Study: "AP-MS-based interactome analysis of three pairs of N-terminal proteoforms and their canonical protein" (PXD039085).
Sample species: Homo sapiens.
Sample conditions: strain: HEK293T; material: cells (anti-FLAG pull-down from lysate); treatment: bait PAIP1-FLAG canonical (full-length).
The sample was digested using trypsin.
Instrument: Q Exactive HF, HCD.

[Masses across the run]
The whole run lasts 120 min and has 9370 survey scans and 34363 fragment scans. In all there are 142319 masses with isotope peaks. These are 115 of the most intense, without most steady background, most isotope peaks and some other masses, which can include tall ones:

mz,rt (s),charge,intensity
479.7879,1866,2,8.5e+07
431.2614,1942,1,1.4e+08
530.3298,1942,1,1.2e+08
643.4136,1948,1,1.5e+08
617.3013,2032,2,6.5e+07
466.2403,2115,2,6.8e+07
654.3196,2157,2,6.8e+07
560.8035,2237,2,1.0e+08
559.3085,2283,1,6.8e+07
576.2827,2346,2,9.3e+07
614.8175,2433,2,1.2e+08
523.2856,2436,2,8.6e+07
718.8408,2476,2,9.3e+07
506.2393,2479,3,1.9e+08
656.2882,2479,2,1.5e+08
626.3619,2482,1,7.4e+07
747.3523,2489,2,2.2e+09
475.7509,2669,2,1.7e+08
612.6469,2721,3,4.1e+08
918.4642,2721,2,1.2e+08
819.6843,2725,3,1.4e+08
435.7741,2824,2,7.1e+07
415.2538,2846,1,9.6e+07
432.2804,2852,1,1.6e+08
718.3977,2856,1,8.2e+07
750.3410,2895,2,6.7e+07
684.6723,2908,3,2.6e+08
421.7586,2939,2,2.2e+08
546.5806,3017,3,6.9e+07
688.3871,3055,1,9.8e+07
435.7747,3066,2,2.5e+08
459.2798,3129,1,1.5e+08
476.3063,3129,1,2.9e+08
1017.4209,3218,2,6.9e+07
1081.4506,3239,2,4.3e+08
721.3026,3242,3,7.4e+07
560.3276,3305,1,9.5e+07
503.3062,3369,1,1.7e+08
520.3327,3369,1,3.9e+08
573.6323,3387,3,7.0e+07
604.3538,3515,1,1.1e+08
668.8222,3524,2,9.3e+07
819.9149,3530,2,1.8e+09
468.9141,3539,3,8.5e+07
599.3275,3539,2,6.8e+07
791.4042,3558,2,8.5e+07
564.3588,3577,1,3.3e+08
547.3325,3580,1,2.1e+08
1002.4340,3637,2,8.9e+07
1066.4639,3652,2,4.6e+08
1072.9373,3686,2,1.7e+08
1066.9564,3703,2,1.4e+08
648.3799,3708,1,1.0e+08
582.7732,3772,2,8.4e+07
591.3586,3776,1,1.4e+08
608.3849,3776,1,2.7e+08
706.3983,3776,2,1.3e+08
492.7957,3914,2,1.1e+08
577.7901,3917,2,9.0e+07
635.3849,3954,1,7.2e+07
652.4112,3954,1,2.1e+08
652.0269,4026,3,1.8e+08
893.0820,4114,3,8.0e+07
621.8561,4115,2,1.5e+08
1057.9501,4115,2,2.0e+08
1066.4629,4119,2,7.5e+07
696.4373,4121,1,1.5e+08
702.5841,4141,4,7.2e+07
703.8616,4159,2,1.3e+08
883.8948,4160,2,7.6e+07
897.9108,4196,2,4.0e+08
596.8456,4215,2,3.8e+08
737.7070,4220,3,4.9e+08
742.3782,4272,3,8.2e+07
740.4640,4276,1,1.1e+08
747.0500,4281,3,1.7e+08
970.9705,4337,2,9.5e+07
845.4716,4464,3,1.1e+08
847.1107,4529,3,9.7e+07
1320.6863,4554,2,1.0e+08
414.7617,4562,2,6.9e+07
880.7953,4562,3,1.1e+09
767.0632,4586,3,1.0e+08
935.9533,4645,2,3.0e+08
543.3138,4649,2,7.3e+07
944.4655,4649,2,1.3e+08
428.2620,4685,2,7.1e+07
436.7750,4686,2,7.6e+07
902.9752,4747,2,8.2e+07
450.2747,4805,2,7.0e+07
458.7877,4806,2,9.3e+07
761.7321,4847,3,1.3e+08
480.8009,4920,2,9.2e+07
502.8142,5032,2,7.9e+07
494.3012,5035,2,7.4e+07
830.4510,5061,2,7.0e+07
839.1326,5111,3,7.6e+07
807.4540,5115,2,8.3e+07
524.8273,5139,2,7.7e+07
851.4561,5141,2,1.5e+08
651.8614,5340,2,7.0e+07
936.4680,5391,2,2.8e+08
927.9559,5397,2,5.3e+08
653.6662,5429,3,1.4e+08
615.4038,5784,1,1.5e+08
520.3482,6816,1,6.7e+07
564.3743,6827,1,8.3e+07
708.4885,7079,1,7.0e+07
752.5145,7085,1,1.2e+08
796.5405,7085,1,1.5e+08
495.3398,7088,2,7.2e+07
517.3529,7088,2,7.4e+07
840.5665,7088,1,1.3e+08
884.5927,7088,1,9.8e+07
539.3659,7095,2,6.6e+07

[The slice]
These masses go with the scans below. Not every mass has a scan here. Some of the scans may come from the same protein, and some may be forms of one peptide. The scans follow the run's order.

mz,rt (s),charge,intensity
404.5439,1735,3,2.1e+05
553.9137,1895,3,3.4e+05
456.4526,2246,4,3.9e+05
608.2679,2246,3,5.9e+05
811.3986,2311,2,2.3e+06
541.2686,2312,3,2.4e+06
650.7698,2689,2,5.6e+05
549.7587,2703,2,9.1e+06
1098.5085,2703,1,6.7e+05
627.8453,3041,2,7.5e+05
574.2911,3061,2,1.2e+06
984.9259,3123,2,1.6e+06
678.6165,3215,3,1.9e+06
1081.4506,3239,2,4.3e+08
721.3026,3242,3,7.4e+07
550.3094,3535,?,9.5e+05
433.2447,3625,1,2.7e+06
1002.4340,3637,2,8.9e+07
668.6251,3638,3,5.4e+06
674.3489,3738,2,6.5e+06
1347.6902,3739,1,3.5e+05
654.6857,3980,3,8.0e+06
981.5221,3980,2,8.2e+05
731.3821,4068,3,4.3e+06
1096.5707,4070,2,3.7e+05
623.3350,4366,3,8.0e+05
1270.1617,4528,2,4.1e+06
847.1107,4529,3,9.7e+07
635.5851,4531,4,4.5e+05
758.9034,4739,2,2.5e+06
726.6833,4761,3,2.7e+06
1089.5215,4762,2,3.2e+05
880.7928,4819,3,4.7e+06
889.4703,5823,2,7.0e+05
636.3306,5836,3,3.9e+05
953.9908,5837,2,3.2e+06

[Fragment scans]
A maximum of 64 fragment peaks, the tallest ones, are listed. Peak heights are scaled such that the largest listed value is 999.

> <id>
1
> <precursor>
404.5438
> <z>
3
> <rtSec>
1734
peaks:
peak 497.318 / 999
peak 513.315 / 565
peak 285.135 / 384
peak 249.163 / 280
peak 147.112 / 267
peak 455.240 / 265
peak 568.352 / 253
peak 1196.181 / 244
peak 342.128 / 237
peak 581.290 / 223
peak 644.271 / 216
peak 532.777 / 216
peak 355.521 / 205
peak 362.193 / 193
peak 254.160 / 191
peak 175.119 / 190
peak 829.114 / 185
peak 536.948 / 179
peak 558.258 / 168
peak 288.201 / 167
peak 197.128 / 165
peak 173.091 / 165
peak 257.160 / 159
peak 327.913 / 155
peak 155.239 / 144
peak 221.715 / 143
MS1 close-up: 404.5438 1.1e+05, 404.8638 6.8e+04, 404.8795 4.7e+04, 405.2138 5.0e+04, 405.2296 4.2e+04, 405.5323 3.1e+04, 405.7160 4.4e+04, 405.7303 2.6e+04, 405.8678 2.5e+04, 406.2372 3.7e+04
Putative peptide: FHETEAPRPK, probability 99%
Protein: NADH dehydrogenase [ubiquinone] 1 alpha subcomplex subunit 6 (NDUFA6, P56556)
Ion assignments:
ion	m/z
y1	147.112
y4^2	249.163
internal PR	254.160
b2	285.135
y9^3	355.521
y8-H2O^2	455.240
y4	497.318
y9^2	532.777
y5	568.352
b5	644.271

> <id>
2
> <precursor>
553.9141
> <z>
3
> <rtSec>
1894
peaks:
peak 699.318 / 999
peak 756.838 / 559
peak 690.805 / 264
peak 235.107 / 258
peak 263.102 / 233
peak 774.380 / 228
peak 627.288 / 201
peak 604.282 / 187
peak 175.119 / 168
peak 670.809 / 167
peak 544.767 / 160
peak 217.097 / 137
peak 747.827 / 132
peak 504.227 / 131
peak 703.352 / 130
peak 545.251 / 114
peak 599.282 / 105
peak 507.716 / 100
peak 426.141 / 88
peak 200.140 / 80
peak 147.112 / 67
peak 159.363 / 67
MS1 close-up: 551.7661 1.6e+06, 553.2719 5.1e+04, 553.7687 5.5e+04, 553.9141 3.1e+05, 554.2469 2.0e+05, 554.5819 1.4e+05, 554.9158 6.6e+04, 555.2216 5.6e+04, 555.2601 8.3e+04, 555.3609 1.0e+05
Putative peptide: FDGSGGNNHAVEHYR, probability 99%
Protein: Ubiquitin carboxyl-terminal hydrolase 5 (USP5, P45974)
Ion assignments:
ion	m/z
y1	175.119
a2	235.107
b2	263.102
y4	604.282
y11^2	627.288
y12^2	670.809
y13-NH3^2	690.805
y13^2	699.318
y5	703.352
y14-H2O^2	747.827
y14^2	756.838
y6	774.380

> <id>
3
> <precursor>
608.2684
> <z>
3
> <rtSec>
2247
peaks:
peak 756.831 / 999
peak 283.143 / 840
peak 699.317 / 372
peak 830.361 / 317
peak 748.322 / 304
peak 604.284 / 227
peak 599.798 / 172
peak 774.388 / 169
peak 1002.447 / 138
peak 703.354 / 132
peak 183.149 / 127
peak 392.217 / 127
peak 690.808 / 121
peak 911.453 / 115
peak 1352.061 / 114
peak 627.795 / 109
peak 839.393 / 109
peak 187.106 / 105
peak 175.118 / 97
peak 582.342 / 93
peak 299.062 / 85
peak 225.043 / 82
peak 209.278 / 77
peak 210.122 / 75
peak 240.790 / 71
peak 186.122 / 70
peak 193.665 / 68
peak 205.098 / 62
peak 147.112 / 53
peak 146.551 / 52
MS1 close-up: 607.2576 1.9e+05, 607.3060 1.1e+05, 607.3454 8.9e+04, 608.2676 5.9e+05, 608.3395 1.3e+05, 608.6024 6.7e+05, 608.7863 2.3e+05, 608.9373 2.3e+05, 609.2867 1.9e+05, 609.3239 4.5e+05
Against scan 2, this peptide measures about 163.06 Da heavier. Recurring here: scan 2's y1, y4, y5, y6, y13^2 and y14^2.
Putative peptide: YFDGSGGNNHAVEHYR, probability 99%
Protein: Ubiquitin carboxyl-terminal hydrolase 5 (USP5, P45974)
Ion assignments:
ion	m/z
y1	175.118
a2	283.143
y4	604.284
y13-NH3^2	690.808
y13^2	699.317
y5	703.354
y14-NH3^2	748.322
y14^2	756.831
y6	774.388
y15^2	830.361
y7	911.453

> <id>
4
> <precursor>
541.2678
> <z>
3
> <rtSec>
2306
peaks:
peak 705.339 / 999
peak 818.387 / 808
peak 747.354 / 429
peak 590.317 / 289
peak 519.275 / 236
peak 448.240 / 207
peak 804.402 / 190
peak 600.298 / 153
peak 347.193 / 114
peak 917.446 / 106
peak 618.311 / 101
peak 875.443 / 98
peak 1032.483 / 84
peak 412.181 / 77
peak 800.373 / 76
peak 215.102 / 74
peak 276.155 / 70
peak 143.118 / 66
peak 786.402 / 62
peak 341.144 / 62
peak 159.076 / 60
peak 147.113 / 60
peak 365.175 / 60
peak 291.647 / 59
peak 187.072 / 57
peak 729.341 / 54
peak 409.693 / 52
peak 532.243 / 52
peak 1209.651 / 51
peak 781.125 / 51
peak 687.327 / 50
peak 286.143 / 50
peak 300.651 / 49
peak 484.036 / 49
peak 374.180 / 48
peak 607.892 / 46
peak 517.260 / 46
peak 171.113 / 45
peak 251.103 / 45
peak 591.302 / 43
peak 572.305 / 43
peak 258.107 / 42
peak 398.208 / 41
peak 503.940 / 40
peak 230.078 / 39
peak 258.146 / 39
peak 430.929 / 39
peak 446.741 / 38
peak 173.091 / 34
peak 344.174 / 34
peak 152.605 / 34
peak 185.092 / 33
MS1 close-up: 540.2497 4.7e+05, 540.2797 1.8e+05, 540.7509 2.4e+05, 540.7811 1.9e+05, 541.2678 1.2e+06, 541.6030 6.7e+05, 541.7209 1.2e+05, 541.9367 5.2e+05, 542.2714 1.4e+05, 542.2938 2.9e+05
Putative peptide: KGETTTEAVDAATAEK, probability 99%
Protein: Immunoglobulin G-binding protein G (spg, P06654, Streptococcus sp.), a common contaminant
Ion assignments:
ion	m/z
internal AV-CO	143.118
y1	147.113
internal GE-CO	159.076
internal AV	171.113
internal AT	173.091
internal GE	187.072
internal VD	215.102
internal DAA	258.107
y2-H2O	258.146
y2	276.155
b6-H2O^2	300.651
y7-H2O^2	344.174
y3	347.193
b7-H2O^2	365.175
b7^2	374.180
b4-H2O	398.208
b8^2	409.693
y4	448.240
b5	517.260
y5	519.275
y6-H2O	572.305
y6	590.317
b6-H2O	600.298
b6	618.311
y7-H2O	687.327
y7	705.339
b7-H2O	729.341
b7	747.354
y8-H2O	786.402
b8-H2O	800.373
y8	804.402
b8	818.387
y9	875.443
b9	917.446
b10	1032.483

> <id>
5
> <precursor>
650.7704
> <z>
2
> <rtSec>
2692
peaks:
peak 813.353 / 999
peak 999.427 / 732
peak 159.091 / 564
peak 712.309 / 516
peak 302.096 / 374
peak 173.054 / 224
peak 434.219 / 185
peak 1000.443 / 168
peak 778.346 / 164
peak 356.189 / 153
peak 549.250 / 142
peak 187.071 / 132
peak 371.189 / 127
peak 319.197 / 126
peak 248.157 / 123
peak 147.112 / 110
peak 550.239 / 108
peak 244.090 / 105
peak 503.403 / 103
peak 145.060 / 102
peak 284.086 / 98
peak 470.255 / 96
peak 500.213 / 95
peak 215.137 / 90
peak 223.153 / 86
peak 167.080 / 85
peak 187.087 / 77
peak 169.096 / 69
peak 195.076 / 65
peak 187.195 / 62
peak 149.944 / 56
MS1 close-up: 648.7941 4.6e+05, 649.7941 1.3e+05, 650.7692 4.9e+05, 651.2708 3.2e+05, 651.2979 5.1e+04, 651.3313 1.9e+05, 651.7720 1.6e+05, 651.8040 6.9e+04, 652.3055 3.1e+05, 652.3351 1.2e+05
Putative peptide: DGEWTYDDATK, probability 99%
Protein: Immunoglobulin G-binding protein G (spg, P06654, Streptococcus sp.), a common contaminant
Ion assignments:
ion	m/z
a2	145.060
y1	147.112
imm W	159.091
b2	173.054
internal GE	187.071
y2	248.157
b3-H2O	284.086
b3	302.096
y3	319.197
y4	434.219
y8^2	500.213
y5	549.250
y6	712.309
y7	813.353
y8	999.427

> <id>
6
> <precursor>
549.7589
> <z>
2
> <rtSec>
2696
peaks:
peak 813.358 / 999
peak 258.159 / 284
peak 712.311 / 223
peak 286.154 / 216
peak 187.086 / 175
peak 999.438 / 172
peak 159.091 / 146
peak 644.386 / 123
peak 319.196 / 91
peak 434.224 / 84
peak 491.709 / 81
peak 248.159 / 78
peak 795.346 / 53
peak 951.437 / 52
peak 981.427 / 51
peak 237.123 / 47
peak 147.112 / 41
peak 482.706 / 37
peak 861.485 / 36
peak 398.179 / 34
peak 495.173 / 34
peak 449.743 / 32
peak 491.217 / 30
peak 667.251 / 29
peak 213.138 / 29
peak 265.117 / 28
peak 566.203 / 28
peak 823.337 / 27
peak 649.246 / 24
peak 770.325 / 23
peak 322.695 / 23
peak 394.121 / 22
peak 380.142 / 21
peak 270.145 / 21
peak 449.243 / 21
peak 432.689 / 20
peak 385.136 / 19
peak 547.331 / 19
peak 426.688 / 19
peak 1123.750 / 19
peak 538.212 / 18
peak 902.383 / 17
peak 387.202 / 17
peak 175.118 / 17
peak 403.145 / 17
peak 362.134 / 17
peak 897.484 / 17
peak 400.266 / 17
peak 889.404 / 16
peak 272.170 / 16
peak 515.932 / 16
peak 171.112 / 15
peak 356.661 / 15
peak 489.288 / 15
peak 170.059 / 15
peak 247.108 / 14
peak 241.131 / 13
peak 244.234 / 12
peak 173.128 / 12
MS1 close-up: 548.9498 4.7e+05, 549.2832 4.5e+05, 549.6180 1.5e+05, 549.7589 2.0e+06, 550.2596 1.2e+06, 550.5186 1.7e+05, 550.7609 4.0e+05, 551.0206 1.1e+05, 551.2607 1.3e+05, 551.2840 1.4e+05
Putative peptide: VWTYDDATK, probability 99%
Protein: Immunoglobulin G-binding protein G (spg, P06654, Streptococcus sp.), a common contaminant
Ion assignments:
ion	m/z
y1	147.112
imm W	159.091
internal TY-CO	237.123
internal TY-H2O	247.108
y2	248.159
a2	258.159
internal TY	265.117
b2	286.154
y3	319.196
y6^2	356.661
internal TYD-H2O	362.134
internal TYD	380.142
b3	387.202
internal YDD	394.121
y7-H2O^2	398.179
internal DDAT	403.145
y4	434.224
y8-H2O^2	491.217
y8-NH3^2	491.709
internal TYDD	495.173
y6	712.311
y7-H2O	795.346
y7	813.358
y8-H2O	981.427
y8	999.438

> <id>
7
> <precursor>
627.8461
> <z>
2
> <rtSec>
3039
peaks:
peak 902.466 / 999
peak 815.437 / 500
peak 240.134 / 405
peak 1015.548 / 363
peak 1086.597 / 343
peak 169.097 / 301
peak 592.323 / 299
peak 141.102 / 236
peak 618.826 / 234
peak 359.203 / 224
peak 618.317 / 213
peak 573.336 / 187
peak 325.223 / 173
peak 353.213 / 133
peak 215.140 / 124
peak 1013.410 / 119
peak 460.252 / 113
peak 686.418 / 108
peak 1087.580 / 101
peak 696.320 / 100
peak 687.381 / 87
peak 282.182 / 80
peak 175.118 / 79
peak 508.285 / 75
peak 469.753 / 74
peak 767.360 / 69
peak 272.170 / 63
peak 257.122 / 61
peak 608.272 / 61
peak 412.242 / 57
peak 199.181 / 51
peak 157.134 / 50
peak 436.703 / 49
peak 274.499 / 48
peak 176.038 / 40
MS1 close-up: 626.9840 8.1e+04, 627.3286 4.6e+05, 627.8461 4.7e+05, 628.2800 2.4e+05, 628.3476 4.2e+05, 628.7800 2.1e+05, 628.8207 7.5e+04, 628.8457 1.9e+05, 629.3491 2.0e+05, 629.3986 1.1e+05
Putative peptide: APALSGANLTSPR, probability 99%
Protein: Serine/arginine repetitive matrix protein 2 (SRRM2, Q9UQ35)
Ion assignments:
ion	m/z
a2	141.102
b2	169.097
y1	175.118
internal LT	215.140
b3	240.134
y2	272.170
internal PAL	282.182
a4	325.223
b4	353.213
y3	359.203
y4	460.252
y10^2	508.285
y5	573.336
y12^2	592.323
p-H2O^2	618.826
y6	687.381
y8	815.437
y9	902.466
y10	1015.548
y11	1086.597

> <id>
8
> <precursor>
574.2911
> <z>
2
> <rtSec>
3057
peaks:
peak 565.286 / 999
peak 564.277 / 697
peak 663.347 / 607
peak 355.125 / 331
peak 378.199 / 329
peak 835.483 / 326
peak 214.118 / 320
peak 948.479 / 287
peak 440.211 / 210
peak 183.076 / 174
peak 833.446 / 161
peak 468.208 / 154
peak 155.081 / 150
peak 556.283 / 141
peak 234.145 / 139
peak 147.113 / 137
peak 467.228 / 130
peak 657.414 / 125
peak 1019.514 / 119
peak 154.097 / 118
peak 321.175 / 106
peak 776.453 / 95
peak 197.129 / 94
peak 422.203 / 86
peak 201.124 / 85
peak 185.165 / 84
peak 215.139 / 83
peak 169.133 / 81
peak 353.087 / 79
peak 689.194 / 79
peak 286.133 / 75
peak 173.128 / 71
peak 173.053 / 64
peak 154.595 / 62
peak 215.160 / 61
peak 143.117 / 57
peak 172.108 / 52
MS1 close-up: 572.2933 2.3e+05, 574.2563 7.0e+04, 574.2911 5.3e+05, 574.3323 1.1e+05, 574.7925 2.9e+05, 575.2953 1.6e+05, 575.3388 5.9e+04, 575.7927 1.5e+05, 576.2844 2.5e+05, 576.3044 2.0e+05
Putative peptide: QADGLVWGSSK, probability 99%
Protein: Elongation factor 1-beta (EEF1B2, P24534)
Ion assignments:
ion	m/z
y1	147.113
a2	172.108
b2-NH3	183.076
y2	234.145
y3	321.175
b4-NH3	355.125
y4	378.199
b5-H2O	467.228
b5-NH3	468.208
y5	564.277
p-H2O^2	565.286
y6	663.347
y8	833.446
y9	948.479
y10	1019.514

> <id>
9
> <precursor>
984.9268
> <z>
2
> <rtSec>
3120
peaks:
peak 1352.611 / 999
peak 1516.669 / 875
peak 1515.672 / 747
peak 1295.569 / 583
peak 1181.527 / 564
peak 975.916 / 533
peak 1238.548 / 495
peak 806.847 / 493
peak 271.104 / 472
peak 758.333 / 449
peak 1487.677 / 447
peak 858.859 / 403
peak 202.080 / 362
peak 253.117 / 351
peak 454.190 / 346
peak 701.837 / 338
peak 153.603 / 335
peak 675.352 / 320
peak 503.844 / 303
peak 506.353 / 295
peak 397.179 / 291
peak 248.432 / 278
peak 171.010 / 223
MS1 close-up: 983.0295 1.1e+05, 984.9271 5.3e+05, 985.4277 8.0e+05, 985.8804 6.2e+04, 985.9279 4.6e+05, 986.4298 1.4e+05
Putative peptide: SNSGPYR(+28.03)GGYGGGGGYGGSSF, probability 35%
Protein: Heterogeneous nuclear ribonucleoprotein A0 (HNRNPA0, Q13151), if the peptide is right
Ion assignments:
ion	m/z
b2	202.080
y2	253.117
b3-H2O	271.104
y4	397.179
y5	454.190
b16^2	758.333
b18-NH3^2	806.847
b19^2	858.859
p-H2O^2	975.916
b12	1181.527
b13	1238.548
b14	1295.569
b15	1352.611
b16	1515.672
b16+i	1516.669

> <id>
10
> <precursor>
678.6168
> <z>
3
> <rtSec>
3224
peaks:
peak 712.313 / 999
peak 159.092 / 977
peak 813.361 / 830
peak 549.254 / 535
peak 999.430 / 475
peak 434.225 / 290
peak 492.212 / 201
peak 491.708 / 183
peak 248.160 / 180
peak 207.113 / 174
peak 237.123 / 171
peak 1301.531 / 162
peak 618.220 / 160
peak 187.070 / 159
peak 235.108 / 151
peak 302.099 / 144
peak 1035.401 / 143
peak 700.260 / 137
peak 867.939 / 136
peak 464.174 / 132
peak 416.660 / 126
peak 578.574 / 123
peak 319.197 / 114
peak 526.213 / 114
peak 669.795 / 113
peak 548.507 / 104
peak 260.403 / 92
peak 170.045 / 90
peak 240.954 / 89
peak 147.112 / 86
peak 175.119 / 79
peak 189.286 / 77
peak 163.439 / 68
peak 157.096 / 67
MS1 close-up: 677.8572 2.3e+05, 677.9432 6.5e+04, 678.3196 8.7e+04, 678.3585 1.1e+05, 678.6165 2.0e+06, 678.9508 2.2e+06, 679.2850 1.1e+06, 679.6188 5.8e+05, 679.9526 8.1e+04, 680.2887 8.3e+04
Relative to scan 5, the neutral mass is about 733.30 Da heavier. The peaks in common include that scan's y1, y2, y3, y4, y5, y6, y7 and y8. Moved by the same mass: that scan's b3 to 1035.401 (b10 here).
Putative peptide: YANDNGVDGEWTYDDATK, probability 99%
Protein: Immunoglobulin G-binding protein G (spg, P06654, Streptococcus sp.), a common contaminant
Ion assignments:
ion	m/z
y1	147.112
internal GV	157.096
imm W	159.092
internal GE	187.070
a2	207.113
b2	235.108
y2	248.160
internal DGE	302.099
y3	319.197
y4	434.225
b4	464.174
y8-NH3^2	491.708
y8-NH3^2+i	492.212
y5	549.254
b6-NH3	618.220
y6	712.313
y7	813.361
y8	999.430
b10	1035.401

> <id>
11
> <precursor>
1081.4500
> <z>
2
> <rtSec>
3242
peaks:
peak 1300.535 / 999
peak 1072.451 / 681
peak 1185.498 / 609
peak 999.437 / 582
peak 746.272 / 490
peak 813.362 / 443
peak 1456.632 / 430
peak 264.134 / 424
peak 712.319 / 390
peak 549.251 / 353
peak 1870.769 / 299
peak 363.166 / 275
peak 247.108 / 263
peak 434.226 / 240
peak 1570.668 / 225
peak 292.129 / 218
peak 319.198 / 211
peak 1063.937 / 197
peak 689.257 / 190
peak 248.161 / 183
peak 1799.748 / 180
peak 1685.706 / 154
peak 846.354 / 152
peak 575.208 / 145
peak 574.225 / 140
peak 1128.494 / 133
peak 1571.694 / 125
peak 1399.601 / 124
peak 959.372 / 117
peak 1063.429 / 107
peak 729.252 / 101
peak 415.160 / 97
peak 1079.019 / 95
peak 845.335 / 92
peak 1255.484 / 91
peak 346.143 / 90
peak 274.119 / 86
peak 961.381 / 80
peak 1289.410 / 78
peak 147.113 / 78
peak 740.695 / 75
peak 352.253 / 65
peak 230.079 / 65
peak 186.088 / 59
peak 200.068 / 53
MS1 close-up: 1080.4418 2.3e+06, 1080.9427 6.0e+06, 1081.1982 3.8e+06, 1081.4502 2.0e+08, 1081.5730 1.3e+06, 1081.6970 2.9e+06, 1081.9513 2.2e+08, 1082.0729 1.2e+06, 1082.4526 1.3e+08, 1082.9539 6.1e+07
Compared with scan 10, the neutral mass is about 128.06 Da heavier. The peaks in common include that scan's y1, y2, y3, y4, y5, y6, y7 and y8. Moved by the same mass: that scan's b2 to 363.166 (b3 here).
Putative peptide: QYANDNGVDGEWTYDDATK, probability 99%
Protein: Immunoglobulin G-binding protein G (spg, P06654, Streptococcus sp.), a common contaminant
Ion assignments:
ion	m/z
y1	147.113
internal AN	186.088
internal ND	230.079
y2	248.161
a2	264.134
b2-H2O	274.119
b2	292.129
y3	319.198
b3-NH3	346.143
b3	363.166
internal ANDN	415.160
y4	434.226
y5	549.251
b5-H2O	574.225
b5-NH3	575.208
b6-NH3	689.257
y6	712.319
b7-NH3	746.272
y7	813.362
b8-NH3	845.335
y8	999.437
p-H2O^2	1072.451
y9	1128.494
y10	1185.498
y11	1300.535
y12	1399.601
y13	1456.632
y14	1570.668
y15	1685.706
y16	1799.748
y17	1870.769

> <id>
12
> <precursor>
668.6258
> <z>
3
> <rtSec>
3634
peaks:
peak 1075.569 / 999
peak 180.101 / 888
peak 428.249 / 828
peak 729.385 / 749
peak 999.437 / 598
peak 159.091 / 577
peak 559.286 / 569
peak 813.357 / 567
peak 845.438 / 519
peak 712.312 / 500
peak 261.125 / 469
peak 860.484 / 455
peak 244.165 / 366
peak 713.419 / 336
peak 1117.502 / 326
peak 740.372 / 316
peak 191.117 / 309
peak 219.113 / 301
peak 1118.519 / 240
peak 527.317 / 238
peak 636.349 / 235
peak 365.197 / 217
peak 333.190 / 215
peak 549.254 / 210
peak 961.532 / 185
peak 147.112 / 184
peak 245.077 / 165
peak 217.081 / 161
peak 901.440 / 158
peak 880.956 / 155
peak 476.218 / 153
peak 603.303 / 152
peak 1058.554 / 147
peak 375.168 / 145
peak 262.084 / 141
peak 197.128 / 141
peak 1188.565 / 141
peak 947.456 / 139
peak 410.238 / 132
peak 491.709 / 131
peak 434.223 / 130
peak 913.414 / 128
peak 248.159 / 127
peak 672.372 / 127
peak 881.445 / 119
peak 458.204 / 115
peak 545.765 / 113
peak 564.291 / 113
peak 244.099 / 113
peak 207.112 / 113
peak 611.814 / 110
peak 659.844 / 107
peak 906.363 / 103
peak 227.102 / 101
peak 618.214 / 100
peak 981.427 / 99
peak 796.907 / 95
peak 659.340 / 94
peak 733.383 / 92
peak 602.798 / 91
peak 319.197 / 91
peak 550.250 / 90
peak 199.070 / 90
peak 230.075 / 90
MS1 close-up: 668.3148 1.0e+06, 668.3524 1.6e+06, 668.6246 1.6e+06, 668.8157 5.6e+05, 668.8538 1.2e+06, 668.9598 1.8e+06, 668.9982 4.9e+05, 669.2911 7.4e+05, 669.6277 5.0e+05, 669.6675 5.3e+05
Compared with scan 6, the neutral mass is about 905.35 Da heavier. The peaks in common include that scan's y1, y2, y3, y4, y6, y7 and y8.
Putative peptide: YANDNGVDGVWTYDDATK, probability 99%
Protein: Immunoglobulin G-binding protein G (spg, P06654, Streptococcus sp.), a common contaminant
Ion assignments:
ion	m/z
y1	147.112
imm W	159.091
a2	207.112
y2	248.159
y3	319.197
y4	434.223
internal DGVW	458.204
y8-NH3^2	491.709
y5	549.254
b6-NH3	618.214
y6	712.312
y7	813.357
b9	906.363
y8-H2O	981.427
y8	999.437

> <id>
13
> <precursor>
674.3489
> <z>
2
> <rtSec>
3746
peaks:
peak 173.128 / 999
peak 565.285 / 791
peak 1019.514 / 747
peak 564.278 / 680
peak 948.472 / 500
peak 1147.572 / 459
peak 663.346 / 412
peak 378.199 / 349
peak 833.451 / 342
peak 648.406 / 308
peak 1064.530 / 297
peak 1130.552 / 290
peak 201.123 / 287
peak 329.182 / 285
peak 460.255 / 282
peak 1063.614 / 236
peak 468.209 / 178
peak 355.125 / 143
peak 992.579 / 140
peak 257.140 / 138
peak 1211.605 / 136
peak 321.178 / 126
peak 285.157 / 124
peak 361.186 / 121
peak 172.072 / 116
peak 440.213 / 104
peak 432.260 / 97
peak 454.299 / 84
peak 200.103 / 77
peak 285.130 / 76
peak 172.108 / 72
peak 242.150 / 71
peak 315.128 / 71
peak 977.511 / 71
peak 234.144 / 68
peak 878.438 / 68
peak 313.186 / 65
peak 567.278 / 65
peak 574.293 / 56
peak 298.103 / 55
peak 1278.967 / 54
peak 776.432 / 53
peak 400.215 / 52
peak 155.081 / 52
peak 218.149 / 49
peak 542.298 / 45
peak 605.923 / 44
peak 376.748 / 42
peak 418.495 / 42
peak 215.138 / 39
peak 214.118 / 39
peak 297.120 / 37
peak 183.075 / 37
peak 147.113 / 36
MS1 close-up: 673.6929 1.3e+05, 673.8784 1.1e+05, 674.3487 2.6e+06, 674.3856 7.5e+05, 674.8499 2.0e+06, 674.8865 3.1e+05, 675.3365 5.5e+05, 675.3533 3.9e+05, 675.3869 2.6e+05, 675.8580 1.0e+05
Against scan 8, the neutral mass is about 200.12 Da heavier. The peaks in common include scan 8's y2, y3, y4, y5, y6, y8, y9 and y10.
Putative peptide: SIQADGLVWGSSK, probability 99%
Protein: Elongation factor 1-beta (EEF1B2, P24534)
Ion assignments:
ion	m/z
y1	147.113
internal QA-CO	172.108
a2	173.128
internal QA	200.103
b2	201.123
y2	234.144
internal IQ	242.150
internal IQA	313.186
internal QAD	315.128
y3	321.178
b3	329.182
y4	378.199
b4	400.215
y5	564.278
y11-H2O^2	565.285
y11^2	574.293
y6	663.346
y7	776.432
y8	833.451
y9	948.472
y10	1019.514
y11-NH3	1130.552
y11	1147.572
Apparently also in the isolation window: HFSVEGQLEFR (2+, m/z 674.83): y7 878.438, y8 977.511, y9 1064.530, y10 1211.605

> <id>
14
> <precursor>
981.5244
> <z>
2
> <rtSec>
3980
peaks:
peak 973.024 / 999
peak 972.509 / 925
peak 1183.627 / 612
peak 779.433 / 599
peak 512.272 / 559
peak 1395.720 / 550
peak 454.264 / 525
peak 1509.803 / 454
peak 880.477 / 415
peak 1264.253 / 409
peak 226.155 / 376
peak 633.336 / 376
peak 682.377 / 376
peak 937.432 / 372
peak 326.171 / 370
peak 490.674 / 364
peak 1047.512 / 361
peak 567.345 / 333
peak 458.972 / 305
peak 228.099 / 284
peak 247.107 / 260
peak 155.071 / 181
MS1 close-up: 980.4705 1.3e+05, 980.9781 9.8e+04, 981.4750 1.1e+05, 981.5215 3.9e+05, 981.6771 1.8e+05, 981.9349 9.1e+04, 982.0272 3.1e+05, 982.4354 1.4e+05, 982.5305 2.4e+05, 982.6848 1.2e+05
Putative peptide: KPEVIDASELTPAVTTYK, probability 90%
Protein: Immunoglobulin G-binding protein G (spg, P06654, Streptococcus sp.), a common contaminant
Ion assignments:
ion	m/z
b2	226.155
internal PEV	326.171
b4	454.264
y4	512.272
b5	567.345
b6	682.377
y7	779.433
y8	880.477
p-H2O^2	972.509
p-NH3^2	973.024
b11	1183.627
y13	1395.720

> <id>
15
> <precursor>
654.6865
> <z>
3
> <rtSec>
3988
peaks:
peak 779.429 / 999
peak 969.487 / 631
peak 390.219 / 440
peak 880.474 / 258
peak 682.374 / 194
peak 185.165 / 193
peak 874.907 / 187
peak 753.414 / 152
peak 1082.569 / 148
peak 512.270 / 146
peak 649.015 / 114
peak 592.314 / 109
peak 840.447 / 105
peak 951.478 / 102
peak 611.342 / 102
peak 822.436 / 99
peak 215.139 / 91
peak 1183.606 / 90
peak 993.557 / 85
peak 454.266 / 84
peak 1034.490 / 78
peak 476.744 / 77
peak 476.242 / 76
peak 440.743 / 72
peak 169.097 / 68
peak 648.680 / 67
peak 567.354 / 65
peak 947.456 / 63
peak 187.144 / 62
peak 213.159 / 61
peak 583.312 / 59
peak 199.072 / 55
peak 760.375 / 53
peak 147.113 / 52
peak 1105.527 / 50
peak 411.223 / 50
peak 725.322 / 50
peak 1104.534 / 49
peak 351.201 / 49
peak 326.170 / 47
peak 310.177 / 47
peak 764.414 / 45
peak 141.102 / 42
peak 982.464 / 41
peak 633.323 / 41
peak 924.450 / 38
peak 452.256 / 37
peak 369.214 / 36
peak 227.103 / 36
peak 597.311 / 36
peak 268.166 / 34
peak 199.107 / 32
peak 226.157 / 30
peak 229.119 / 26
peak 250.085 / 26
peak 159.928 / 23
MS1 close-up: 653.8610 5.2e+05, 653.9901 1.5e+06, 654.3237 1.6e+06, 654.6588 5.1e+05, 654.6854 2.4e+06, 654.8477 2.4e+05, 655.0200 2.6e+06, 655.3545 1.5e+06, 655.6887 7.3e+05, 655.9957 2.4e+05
The same neutral mass as scan 14, in a different charge state and at about the same time. The peaks in common include that scan's b2, b4, b5, b6, b11, y4, y7 and y8.
Putative peptide: KPEVIDASELTPAVTTYK, probability 99%
Protein: Immunoglobulin G-binding protein G (spg, P06654, Streptococcus sp.), a common contaminant
Ion assignments:
ion	m/z
y1	147.113
b3-H2O^2	169.097
internal VI-CO	185.165
internal LT-CO	187.144
internal TP	199.107
internal VI	213.159
internal LT	215.139
b2	226.157
internal PE	227.103
internal EV	229.119
internal PAV	268.166
y2	310.177
internal PEV	326.170
internal TPAV	369.214
y7^2	390.219
y3	411.223
y8^2	440.743
b4	454.266
b9-H2O^2	476.242
b9-H2O^2+i	476.744
y4	512.270
b5	567.354
b11-H2O^2	583.312
b11^2	592.314
y5	611.342
internal PAVTTY	633.323
p-H2O^3	648.680
p-NH3^3	649.015
b6	682.374
b7	753.414
y7	779.429
b8-H2O	822.436
b8	840.447
y8	880.474
b9-H2O	951.478
b9	969.487
y9	993.557
b10	1082.569
b11	1183.606

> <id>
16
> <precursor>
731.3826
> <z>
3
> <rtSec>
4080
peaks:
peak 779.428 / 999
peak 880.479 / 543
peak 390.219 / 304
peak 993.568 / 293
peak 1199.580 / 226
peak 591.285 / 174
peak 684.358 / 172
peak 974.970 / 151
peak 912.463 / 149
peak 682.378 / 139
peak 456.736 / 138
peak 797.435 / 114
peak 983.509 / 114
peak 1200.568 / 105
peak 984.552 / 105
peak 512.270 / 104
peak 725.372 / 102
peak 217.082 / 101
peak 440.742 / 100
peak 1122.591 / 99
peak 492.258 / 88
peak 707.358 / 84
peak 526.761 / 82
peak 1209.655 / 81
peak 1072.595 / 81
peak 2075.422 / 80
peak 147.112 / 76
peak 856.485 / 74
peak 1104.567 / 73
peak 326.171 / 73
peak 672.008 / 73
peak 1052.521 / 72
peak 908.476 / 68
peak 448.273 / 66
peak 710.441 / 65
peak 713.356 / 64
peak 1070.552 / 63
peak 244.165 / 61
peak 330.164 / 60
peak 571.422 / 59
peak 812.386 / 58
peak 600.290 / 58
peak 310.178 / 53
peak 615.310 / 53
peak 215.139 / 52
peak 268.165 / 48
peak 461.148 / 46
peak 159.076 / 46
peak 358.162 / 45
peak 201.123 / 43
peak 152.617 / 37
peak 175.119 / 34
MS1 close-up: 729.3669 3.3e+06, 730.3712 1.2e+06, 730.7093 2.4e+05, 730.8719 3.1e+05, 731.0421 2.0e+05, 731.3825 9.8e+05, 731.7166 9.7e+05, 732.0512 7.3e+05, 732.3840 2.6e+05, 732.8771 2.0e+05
Compared with scan 15, this peptide measures about 230.09 Da heavier. The peaks in common include scan 15's y1, y2, y4, y7, y7^2, y8, y8^2 and y9. Shifted by that mass: scan 15's b4 to 684.358 (b6 here), b5 to 797.435 (b7 here), b6 to 912.463 (b8 here), b7 to 983.509 (b9 here), b8 to 1070.552 (b10 here).
Putative peptide: TEKPEVIDASELTPAVTTYK, probability 99%
Protein: Immunoglobulin G-binding protein G (spg, P06654, Streptococcus sp.), a common contaminant
Ion assignments:
ion	m/z
y1	147.112
internal AS	159.076
internal VT	201.123
internal LT	215.139
internal SE	217.082
internal PAV	268.165
y2	310.178
internal PEV	326.171
internal SEL	330.164
y7^2	390.219
y8^2	440.742
b8^2	456.736
b9^2	492.258
y4	512.270
b10-H2O^2	526.761
b11-H2O^2	591.285
b11^2	600.290
y6	682.378
b6	684.358
b13^2	707.358
p-H2O^3	725.372
y7	779.428
b7	797.435
y8	880.479
y17-H2O^2	908.476
b8	912.463
b9	983.509
y9	993.568
b10-H2O	1052.521
b10	1070.552
y10	1122.591
b11	1199.580
y11	1209.655

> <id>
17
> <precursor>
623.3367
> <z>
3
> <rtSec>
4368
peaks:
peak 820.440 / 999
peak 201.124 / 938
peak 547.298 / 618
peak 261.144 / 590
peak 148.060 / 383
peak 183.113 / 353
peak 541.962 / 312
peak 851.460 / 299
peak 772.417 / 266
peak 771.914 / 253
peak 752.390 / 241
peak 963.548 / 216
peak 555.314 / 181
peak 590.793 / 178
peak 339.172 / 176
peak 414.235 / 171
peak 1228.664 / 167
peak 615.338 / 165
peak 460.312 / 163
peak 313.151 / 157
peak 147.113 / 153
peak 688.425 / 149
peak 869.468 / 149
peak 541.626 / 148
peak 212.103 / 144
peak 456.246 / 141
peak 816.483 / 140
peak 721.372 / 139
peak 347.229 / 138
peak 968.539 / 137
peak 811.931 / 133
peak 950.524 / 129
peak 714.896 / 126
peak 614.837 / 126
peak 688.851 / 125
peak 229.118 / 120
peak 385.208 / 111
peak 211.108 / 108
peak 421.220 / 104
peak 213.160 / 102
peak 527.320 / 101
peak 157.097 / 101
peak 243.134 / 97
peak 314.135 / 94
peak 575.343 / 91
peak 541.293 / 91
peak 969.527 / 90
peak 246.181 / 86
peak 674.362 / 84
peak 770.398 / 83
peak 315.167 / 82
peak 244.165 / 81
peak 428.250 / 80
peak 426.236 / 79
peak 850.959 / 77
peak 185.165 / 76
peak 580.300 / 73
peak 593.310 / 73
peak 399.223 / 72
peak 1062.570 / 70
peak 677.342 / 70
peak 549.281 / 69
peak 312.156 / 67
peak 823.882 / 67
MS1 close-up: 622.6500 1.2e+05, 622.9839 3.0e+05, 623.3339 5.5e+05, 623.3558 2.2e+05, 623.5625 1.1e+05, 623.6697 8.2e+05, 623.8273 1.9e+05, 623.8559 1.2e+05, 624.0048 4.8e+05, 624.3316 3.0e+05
Putative peptide: EVPNTVHQFQLDITVK, probability 99%
Protein: NADH dehydrogenase [ubiquinone] 1 alpha subcomplex subunit 6 (NDUFA6, P56556)
Ion assignments:
ion	m/z
y1	147.113
a2	201.124
b2-H2O	211.108
b2	229.118
y2	246.181
internal PNT	313.151
internal NTV	315.167
y3	347.229
y4	460.312
y14^3	547.298
internal PNTVH	549.281
y5	575.343
b10^2	590.793
y10^2	614.837
y10^2+i	615.338
y6	688.425
y12^2	714.896
b13-H2O^2	752.390
y13^2	771.914
y13^2+i	772.417
y14-NH3^2	811.931
y7	816.483
y14^2	820.440
y8	963.548
y10	1228.664

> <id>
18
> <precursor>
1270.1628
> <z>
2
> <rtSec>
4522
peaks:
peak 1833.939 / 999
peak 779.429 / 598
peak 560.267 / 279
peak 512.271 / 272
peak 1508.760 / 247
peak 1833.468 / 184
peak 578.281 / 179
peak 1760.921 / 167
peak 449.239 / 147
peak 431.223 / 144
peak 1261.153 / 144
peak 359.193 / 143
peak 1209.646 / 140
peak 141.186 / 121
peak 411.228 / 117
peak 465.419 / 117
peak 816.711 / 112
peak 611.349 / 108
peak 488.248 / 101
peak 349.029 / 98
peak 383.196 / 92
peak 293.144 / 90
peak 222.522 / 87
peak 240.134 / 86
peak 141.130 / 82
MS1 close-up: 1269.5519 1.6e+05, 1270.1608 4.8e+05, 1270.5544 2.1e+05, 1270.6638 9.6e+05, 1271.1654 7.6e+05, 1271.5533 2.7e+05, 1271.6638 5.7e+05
Relative to scan 16, this peptide measures about 347.19 Da heavier. Shared peaks include scan 16's y4, y7 and y11.
Putative peptide: FTVTEKPEVIDASELTPAVTTYK, probability 90%
Protein: Immunoglobulin G-binding protein G (spg, P06654, Streptococcus sp.), a common contaminant
Ion assignments:
ion	m/z
internal TEK	359.193
y3	411.228
b4-H2O	431.223
b4	449.239
y4	512.271
b5-H2O	560.267
b5	578.281
y5	611.349
y7	779.429
y11	1209.646
p-H2O^2	1261.153
y14	1508.760
b16	1760.921
y17	1833.939

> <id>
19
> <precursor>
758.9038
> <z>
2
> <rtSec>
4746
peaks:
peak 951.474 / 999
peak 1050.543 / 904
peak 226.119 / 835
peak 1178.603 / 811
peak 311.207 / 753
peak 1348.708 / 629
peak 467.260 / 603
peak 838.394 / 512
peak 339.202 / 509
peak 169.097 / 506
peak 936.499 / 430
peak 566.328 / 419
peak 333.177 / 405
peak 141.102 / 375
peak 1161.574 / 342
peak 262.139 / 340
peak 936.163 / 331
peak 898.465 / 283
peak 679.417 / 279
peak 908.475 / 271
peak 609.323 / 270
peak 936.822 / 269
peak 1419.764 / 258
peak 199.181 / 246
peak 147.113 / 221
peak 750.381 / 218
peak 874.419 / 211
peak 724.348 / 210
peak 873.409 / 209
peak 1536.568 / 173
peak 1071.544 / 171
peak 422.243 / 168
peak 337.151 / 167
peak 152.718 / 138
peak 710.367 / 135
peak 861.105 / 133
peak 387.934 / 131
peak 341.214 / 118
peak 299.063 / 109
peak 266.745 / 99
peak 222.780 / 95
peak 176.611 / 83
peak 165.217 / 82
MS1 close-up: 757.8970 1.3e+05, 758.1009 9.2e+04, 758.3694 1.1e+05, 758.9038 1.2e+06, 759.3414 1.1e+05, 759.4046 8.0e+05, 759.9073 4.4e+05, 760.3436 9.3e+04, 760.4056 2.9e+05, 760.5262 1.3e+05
Putative peptide: PAGLQVLNDYLADK, probability 99%
Protein: Elongation factor 1-beta (EEF1B2, P24534)
Ion assignments:
ion	m/z
a2	141.102
y1	147.113
b2	169.097
b3	226.119
y2	262.139
a4	311.207
y3	333.177
b4	339.202
b5	467.260
b6	566.328
y5	609.323
b7	679.417
y13^2	710.367
y6	724.348
p-NH3^2	750.381
y7	838.394
b9	908.475
y8	951.474
y9	1050.543
b10	1071.544
y10-NH3	1161.574
y10	1178.603
y12	1348.708

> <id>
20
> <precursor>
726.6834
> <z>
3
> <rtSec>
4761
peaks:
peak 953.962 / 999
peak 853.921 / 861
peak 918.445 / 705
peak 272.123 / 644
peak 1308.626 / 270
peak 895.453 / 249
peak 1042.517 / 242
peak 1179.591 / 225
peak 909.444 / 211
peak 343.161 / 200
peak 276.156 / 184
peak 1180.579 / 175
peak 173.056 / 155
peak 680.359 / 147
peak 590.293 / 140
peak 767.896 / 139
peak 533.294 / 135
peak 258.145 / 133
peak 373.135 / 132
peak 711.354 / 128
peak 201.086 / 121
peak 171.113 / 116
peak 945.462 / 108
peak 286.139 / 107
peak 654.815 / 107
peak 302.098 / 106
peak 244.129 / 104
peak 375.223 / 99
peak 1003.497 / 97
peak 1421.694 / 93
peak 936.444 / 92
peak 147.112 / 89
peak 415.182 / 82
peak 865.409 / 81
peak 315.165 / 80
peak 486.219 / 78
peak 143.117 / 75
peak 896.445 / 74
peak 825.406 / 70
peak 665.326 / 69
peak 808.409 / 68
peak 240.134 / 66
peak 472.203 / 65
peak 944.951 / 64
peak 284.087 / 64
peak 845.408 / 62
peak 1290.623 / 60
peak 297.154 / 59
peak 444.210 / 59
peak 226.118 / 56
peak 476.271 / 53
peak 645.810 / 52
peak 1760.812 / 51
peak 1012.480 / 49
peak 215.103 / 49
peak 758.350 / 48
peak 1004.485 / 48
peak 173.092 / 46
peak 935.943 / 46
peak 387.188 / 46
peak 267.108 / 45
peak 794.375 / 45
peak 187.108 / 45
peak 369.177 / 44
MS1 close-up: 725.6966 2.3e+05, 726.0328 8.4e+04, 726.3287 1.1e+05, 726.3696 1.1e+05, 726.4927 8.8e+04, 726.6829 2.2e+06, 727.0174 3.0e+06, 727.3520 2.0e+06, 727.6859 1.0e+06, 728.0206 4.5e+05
Putative peptide: GDVAEGDLIEHFSQFGTVEK, probability 99%
Protein: Heterogeneous nuclear ribonucleoprotein A0 (HNRNPA0, Q13151)
Ion assignments:
ion	m/z
internal VA-CO	143.117
y1	147.112
internal VA	171.113
b2	173.056
internal AE-CO	173.092
internal DV-CO	187.108
internal AE	201.086
internal DV	215.103
a3	244.129
y2-H2O	258.145
internal EH	267.108
b3	272.123
y2	276.156
internal EGD-H2O	284.087
internal DVA	286.139
internal EGD	302.098
a4	315.165
b4	343.161
internal AEGD	373.135
y3	375.223
internal GTVE	387.188
internal DVAE	415.182
a5	444.210
b5	472.203
y4	476.271
y5	533.294
y10^2	590.293
y11-H2O^2	645.810
y11^2	654.815
y6	680.359
y12^2	711.354
y13^2	767.896
y7	808.409
y14^2	825.406
y15-NH3^2	845.408
y15^2	853.921
y8	895.453
y16-H2O^2	909.444
y16^2	918.445
y17-H2O^2	944.951
y17^2	953.962
y18^2	1003.497
y9	1042.517
y10	1179.591
y11-H2O	1290.623
y11	1308.626
y12	1421.694

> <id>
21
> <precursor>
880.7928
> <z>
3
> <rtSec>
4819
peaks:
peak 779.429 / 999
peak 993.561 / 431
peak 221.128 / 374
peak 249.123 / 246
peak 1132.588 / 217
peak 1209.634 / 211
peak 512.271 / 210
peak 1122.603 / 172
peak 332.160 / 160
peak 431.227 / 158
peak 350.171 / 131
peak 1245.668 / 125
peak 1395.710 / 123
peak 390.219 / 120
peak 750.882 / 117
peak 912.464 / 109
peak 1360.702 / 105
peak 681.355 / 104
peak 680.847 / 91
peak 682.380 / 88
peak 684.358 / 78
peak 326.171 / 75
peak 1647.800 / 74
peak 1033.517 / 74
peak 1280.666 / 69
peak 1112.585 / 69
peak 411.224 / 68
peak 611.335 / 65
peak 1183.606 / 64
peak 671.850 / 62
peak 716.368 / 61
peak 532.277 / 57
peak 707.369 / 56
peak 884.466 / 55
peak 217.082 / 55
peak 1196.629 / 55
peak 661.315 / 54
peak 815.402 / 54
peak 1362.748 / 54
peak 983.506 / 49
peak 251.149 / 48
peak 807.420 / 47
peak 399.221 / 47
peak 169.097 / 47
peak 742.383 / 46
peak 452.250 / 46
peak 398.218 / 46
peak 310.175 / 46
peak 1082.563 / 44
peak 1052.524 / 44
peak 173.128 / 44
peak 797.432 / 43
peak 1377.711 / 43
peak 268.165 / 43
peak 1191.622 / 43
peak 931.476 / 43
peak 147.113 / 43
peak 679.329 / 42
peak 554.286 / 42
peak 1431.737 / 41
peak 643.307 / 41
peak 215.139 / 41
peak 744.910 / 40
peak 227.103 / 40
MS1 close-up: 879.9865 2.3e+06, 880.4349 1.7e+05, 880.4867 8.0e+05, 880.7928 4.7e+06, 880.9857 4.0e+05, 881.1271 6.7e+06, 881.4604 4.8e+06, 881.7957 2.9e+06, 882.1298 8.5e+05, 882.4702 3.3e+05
Compared with scan 18, this peptide measures about 101.05 Da heavier. The peaks in common include that scan's y3, y4, y5, y7 and y11. Moved by the same mass: that scan's b5 to 679.329 (b6 here).
Putative peptide: TFTVTEKPEVIDASELTPAVTTYK, probability 99%
Protein: Immunoglobulin G-binding protein G (spg, P06654, Streptococcus sp.), a common contaminant
Ion assignments:
ion	m/z
y1	147.113
internal PA	169.097
internal LT	215.139
internal SE	217.082
a2	221.128
internal PE	227.103
b2	249.123
internal PAV	268.165
y2	310.175
internal PEV	326.171
b3-H2O	332.160
b3	350.171
y7^2	390.219
internal VIDA	399.221
y3	411.224
b4-H2O	431.227
y4	512.271
b5-H2O	532.277
internal PEVID	554.286
y5	611.335
b6-H2O	661.315
b12-H2O^2	671.850
b6	679.329
b12^2	680.847
y6	682.380
b13-H2O^2	707.369
b13^2	716.368
b14-H2O^2	750.882
y7	779.429
b7	807.420
b15-H2O^2	815.402
b17^2	931.476
y9	993.561
b9	1033.517
y10	1122.603
b10	1132.588
y11-H2O	1191.622
y22^2	1196.629
y11	1209.634
b11	1245.668
y12	1280.666
b12	1360.702
y13	1395.710
b13	1431.737
b15	1647.800

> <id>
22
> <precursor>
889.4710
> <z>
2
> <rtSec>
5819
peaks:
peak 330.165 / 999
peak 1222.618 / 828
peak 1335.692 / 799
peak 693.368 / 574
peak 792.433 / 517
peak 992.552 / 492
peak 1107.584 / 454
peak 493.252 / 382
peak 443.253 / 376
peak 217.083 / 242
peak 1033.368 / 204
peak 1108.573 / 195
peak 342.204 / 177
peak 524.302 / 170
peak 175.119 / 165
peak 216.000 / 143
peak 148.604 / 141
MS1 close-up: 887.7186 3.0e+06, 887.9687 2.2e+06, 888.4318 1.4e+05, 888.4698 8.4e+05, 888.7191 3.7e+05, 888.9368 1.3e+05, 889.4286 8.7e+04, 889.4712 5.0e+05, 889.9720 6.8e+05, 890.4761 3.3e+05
Putative peptide: TDLLLDDSLVSIFGNR, probability 99%
Protein: Peroxiredoxin-5, mitochondrial (PRDX5, P30044)
Ion assignments:
ion	m/z
y1	175.119
b2	217.083
b3	330.165
internal DLL	342.204
b4	443.253
y4	493.252
y6	693.368
y7	792.433
y9	992.552
y10	1107.584
y11	1222.618
y12	1335.692

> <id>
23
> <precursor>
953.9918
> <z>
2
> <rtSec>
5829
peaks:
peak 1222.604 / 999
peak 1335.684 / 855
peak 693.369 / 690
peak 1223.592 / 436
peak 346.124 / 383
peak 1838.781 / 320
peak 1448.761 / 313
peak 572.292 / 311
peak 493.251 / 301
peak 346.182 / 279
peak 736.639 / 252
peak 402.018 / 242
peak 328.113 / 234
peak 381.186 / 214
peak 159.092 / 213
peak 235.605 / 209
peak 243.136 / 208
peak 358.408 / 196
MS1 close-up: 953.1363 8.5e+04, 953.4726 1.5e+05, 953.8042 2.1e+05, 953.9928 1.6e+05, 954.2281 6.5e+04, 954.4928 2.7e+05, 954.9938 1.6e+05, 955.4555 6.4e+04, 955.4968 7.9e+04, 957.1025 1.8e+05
Against scan 22, the neutral mass is about 129.04 Da heavier. Recurring here: scan 22's y4, y6, y11 and y12. Shifted by that mass: scan 22's b2 to 346.124 (b3 here), b4 to 572.292 (b5 here).
Putative peptide: ETDLLLDDSLVSIFGNR, probability 90%
Protein: Peroxiredoxin-5, mitochondrial (PRDX5, P30044)
Ion assignments:
ion	m/z
b3-H2O	328.113
b3	346.124
y3	346.182
y4	493.251
b5	572.292
y6	693.369
y11	1222.604
y12	1335.684
y13	1448.761

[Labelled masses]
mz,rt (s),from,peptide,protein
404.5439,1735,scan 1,FHETEAPRPK,NDUFA6
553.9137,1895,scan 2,FDGSGGNNHAVEHYR,USP5
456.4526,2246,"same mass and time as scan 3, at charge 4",YFDGSGGNNHAVEHYR,USP5
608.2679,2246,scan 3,YFDGSGGNNHAVEHYR,USP5
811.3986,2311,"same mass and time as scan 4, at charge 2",KGETTTEAVDAATAEK,"spg of Streptococcus sp., a contaminant"
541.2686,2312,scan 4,KGETTTEAVDAATAEK,"spg of Streptococcus sp., a contaminant"
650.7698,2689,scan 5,DGEWTYDDATK,"spg of Streptococcus sp., a contaminant"
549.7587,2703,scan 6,VWTYDDATK,"spg of Streptococcus sp., a contaminant"
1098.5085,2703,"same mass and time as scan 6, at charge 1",VWTYDDATK,"spg of Streptococcus sp., a contaminant"
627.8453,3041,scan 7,APALSGANLTSPR,SRRM2
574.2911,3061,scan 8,QADGLVWGSSK,EEF1B2
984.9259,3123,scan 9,SNSGPYR(+28.03)GGYGGGGGYGGSSF (only a guess),"HNRNPA0, if the peptide is right"
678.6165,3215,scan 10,YANDNGVDGEWTYDDATK,"spg of Streptococcus sp., a contaminant"
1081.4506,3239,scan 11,QYANDNGVDGEWTYDDATK,"spg of Streptococcus sp., a contaminant"
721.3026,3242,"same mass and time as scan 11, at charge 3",QYANDNGVDGEWTYDDATK,"spg of Streptococcus sp., a contaminant"
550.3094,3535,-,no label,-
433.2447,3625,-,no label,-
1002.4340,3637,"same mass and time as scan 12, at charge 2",YANDNGVDGVWTYDDATK,"spg of Streptococcus sp., a contaminant"
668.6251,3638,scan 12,YANDNGVDGVWTYDDATK,"spg of Streptococcus sp., a contaminant"
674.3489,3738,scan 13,SIQADGLVWGSSK,EEF1B2
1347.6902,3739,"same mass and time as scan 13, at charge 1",SIQADGLVWGSSK,EEF1B2
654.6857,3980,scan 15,KPEVIDASELTPAVTTYK,"spg of Streptococcus sp., a contaminant"
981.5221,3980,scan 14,KPEVIDASELTPAVTTYK,"spg of Streptococcus sp., a contaminant"
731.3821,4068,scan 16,TEKPEVIDASELTPAVTTYK,"spg of Streptococcus sp., a contaminant"
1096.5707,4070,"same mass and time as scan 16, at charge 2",TEKPEVIDASELTPAVTTYK,"spg of Streptococcus sp., a contaminant"
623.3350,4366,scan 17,EVPNTVHQFQLDITVK,NDUFA6
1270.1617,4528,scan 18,FTVTEKPEVIDASELTPAVTTYK,"spg of Streptococcus sp., a contaminant"
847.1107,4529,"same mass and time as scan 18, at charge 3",FTVTEKPEVIDASELTPAVTTYK,"spg of Streptococcus sp., a contaminant"
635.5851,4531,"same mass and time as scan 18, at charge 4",FTVTEKPEVIDASELTPAVTTYK,"spg of Streptococcus sp., a contaminant"
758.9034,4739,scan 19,PAGLQVLNDYLADK,EEF1B2
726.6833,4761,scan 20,GDVAEGDLIEHFSQFGTVEK,HNRNPA0
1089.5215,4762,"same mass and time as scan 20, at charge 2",GDVAEGDLIEHFSQFGTVEK,HNRNPA0
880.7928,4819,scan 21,TFTVTEKPEVIDASELTPAVTTYK,"spg of Streptococcus sp., a contaminant"
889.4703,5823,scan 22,TDLLLDDSLVSIFGNR,PRDX5
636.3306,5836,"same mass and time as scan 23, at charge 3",ETDLLLDDSLVSIFGNR,PRDX5
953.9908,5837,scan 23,ETDLLLDDSLVSIFGNR,PRDX5

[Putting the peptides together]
- Scans 1 and 17: 2 peptides of NADH dehydrogenase [ubiquinone] 1 alpha subcomplex subunit 6 (NDUFA6, P56556). These scans cover residues 42-57 and 107-116 of its 128 residues.
- Scans 2 and 3: 2 peptides of Ubiquitin carboxyl-terminal hydrolase 5 (USP5, P45974). These scans cover residues 223-238 of its 858 residues.
- Scans 4, 5, 6, 10, 11, 12, 14, 15, 16, 18 and 21: 10 peptides of Immunoglobulin G-binding protein G (spg, P06654, Streptococcus sp.), a common contaminant. These scans cover residues 239-254, 258-300 and 329-346 of its 448 residues.
- Scans 8, 13 and 19: 3 peptides of Elongation factor 1-beta (EEF1B2, P24534). These scans cover residues 9-22 and 164-176 of its 225 residues.
- Scans 22 and 23: 2 peptides of Peroxiredoxin-5, mitochondrial (PRDX5, P30044). These scans cover residues 160-176 of its 214 residues.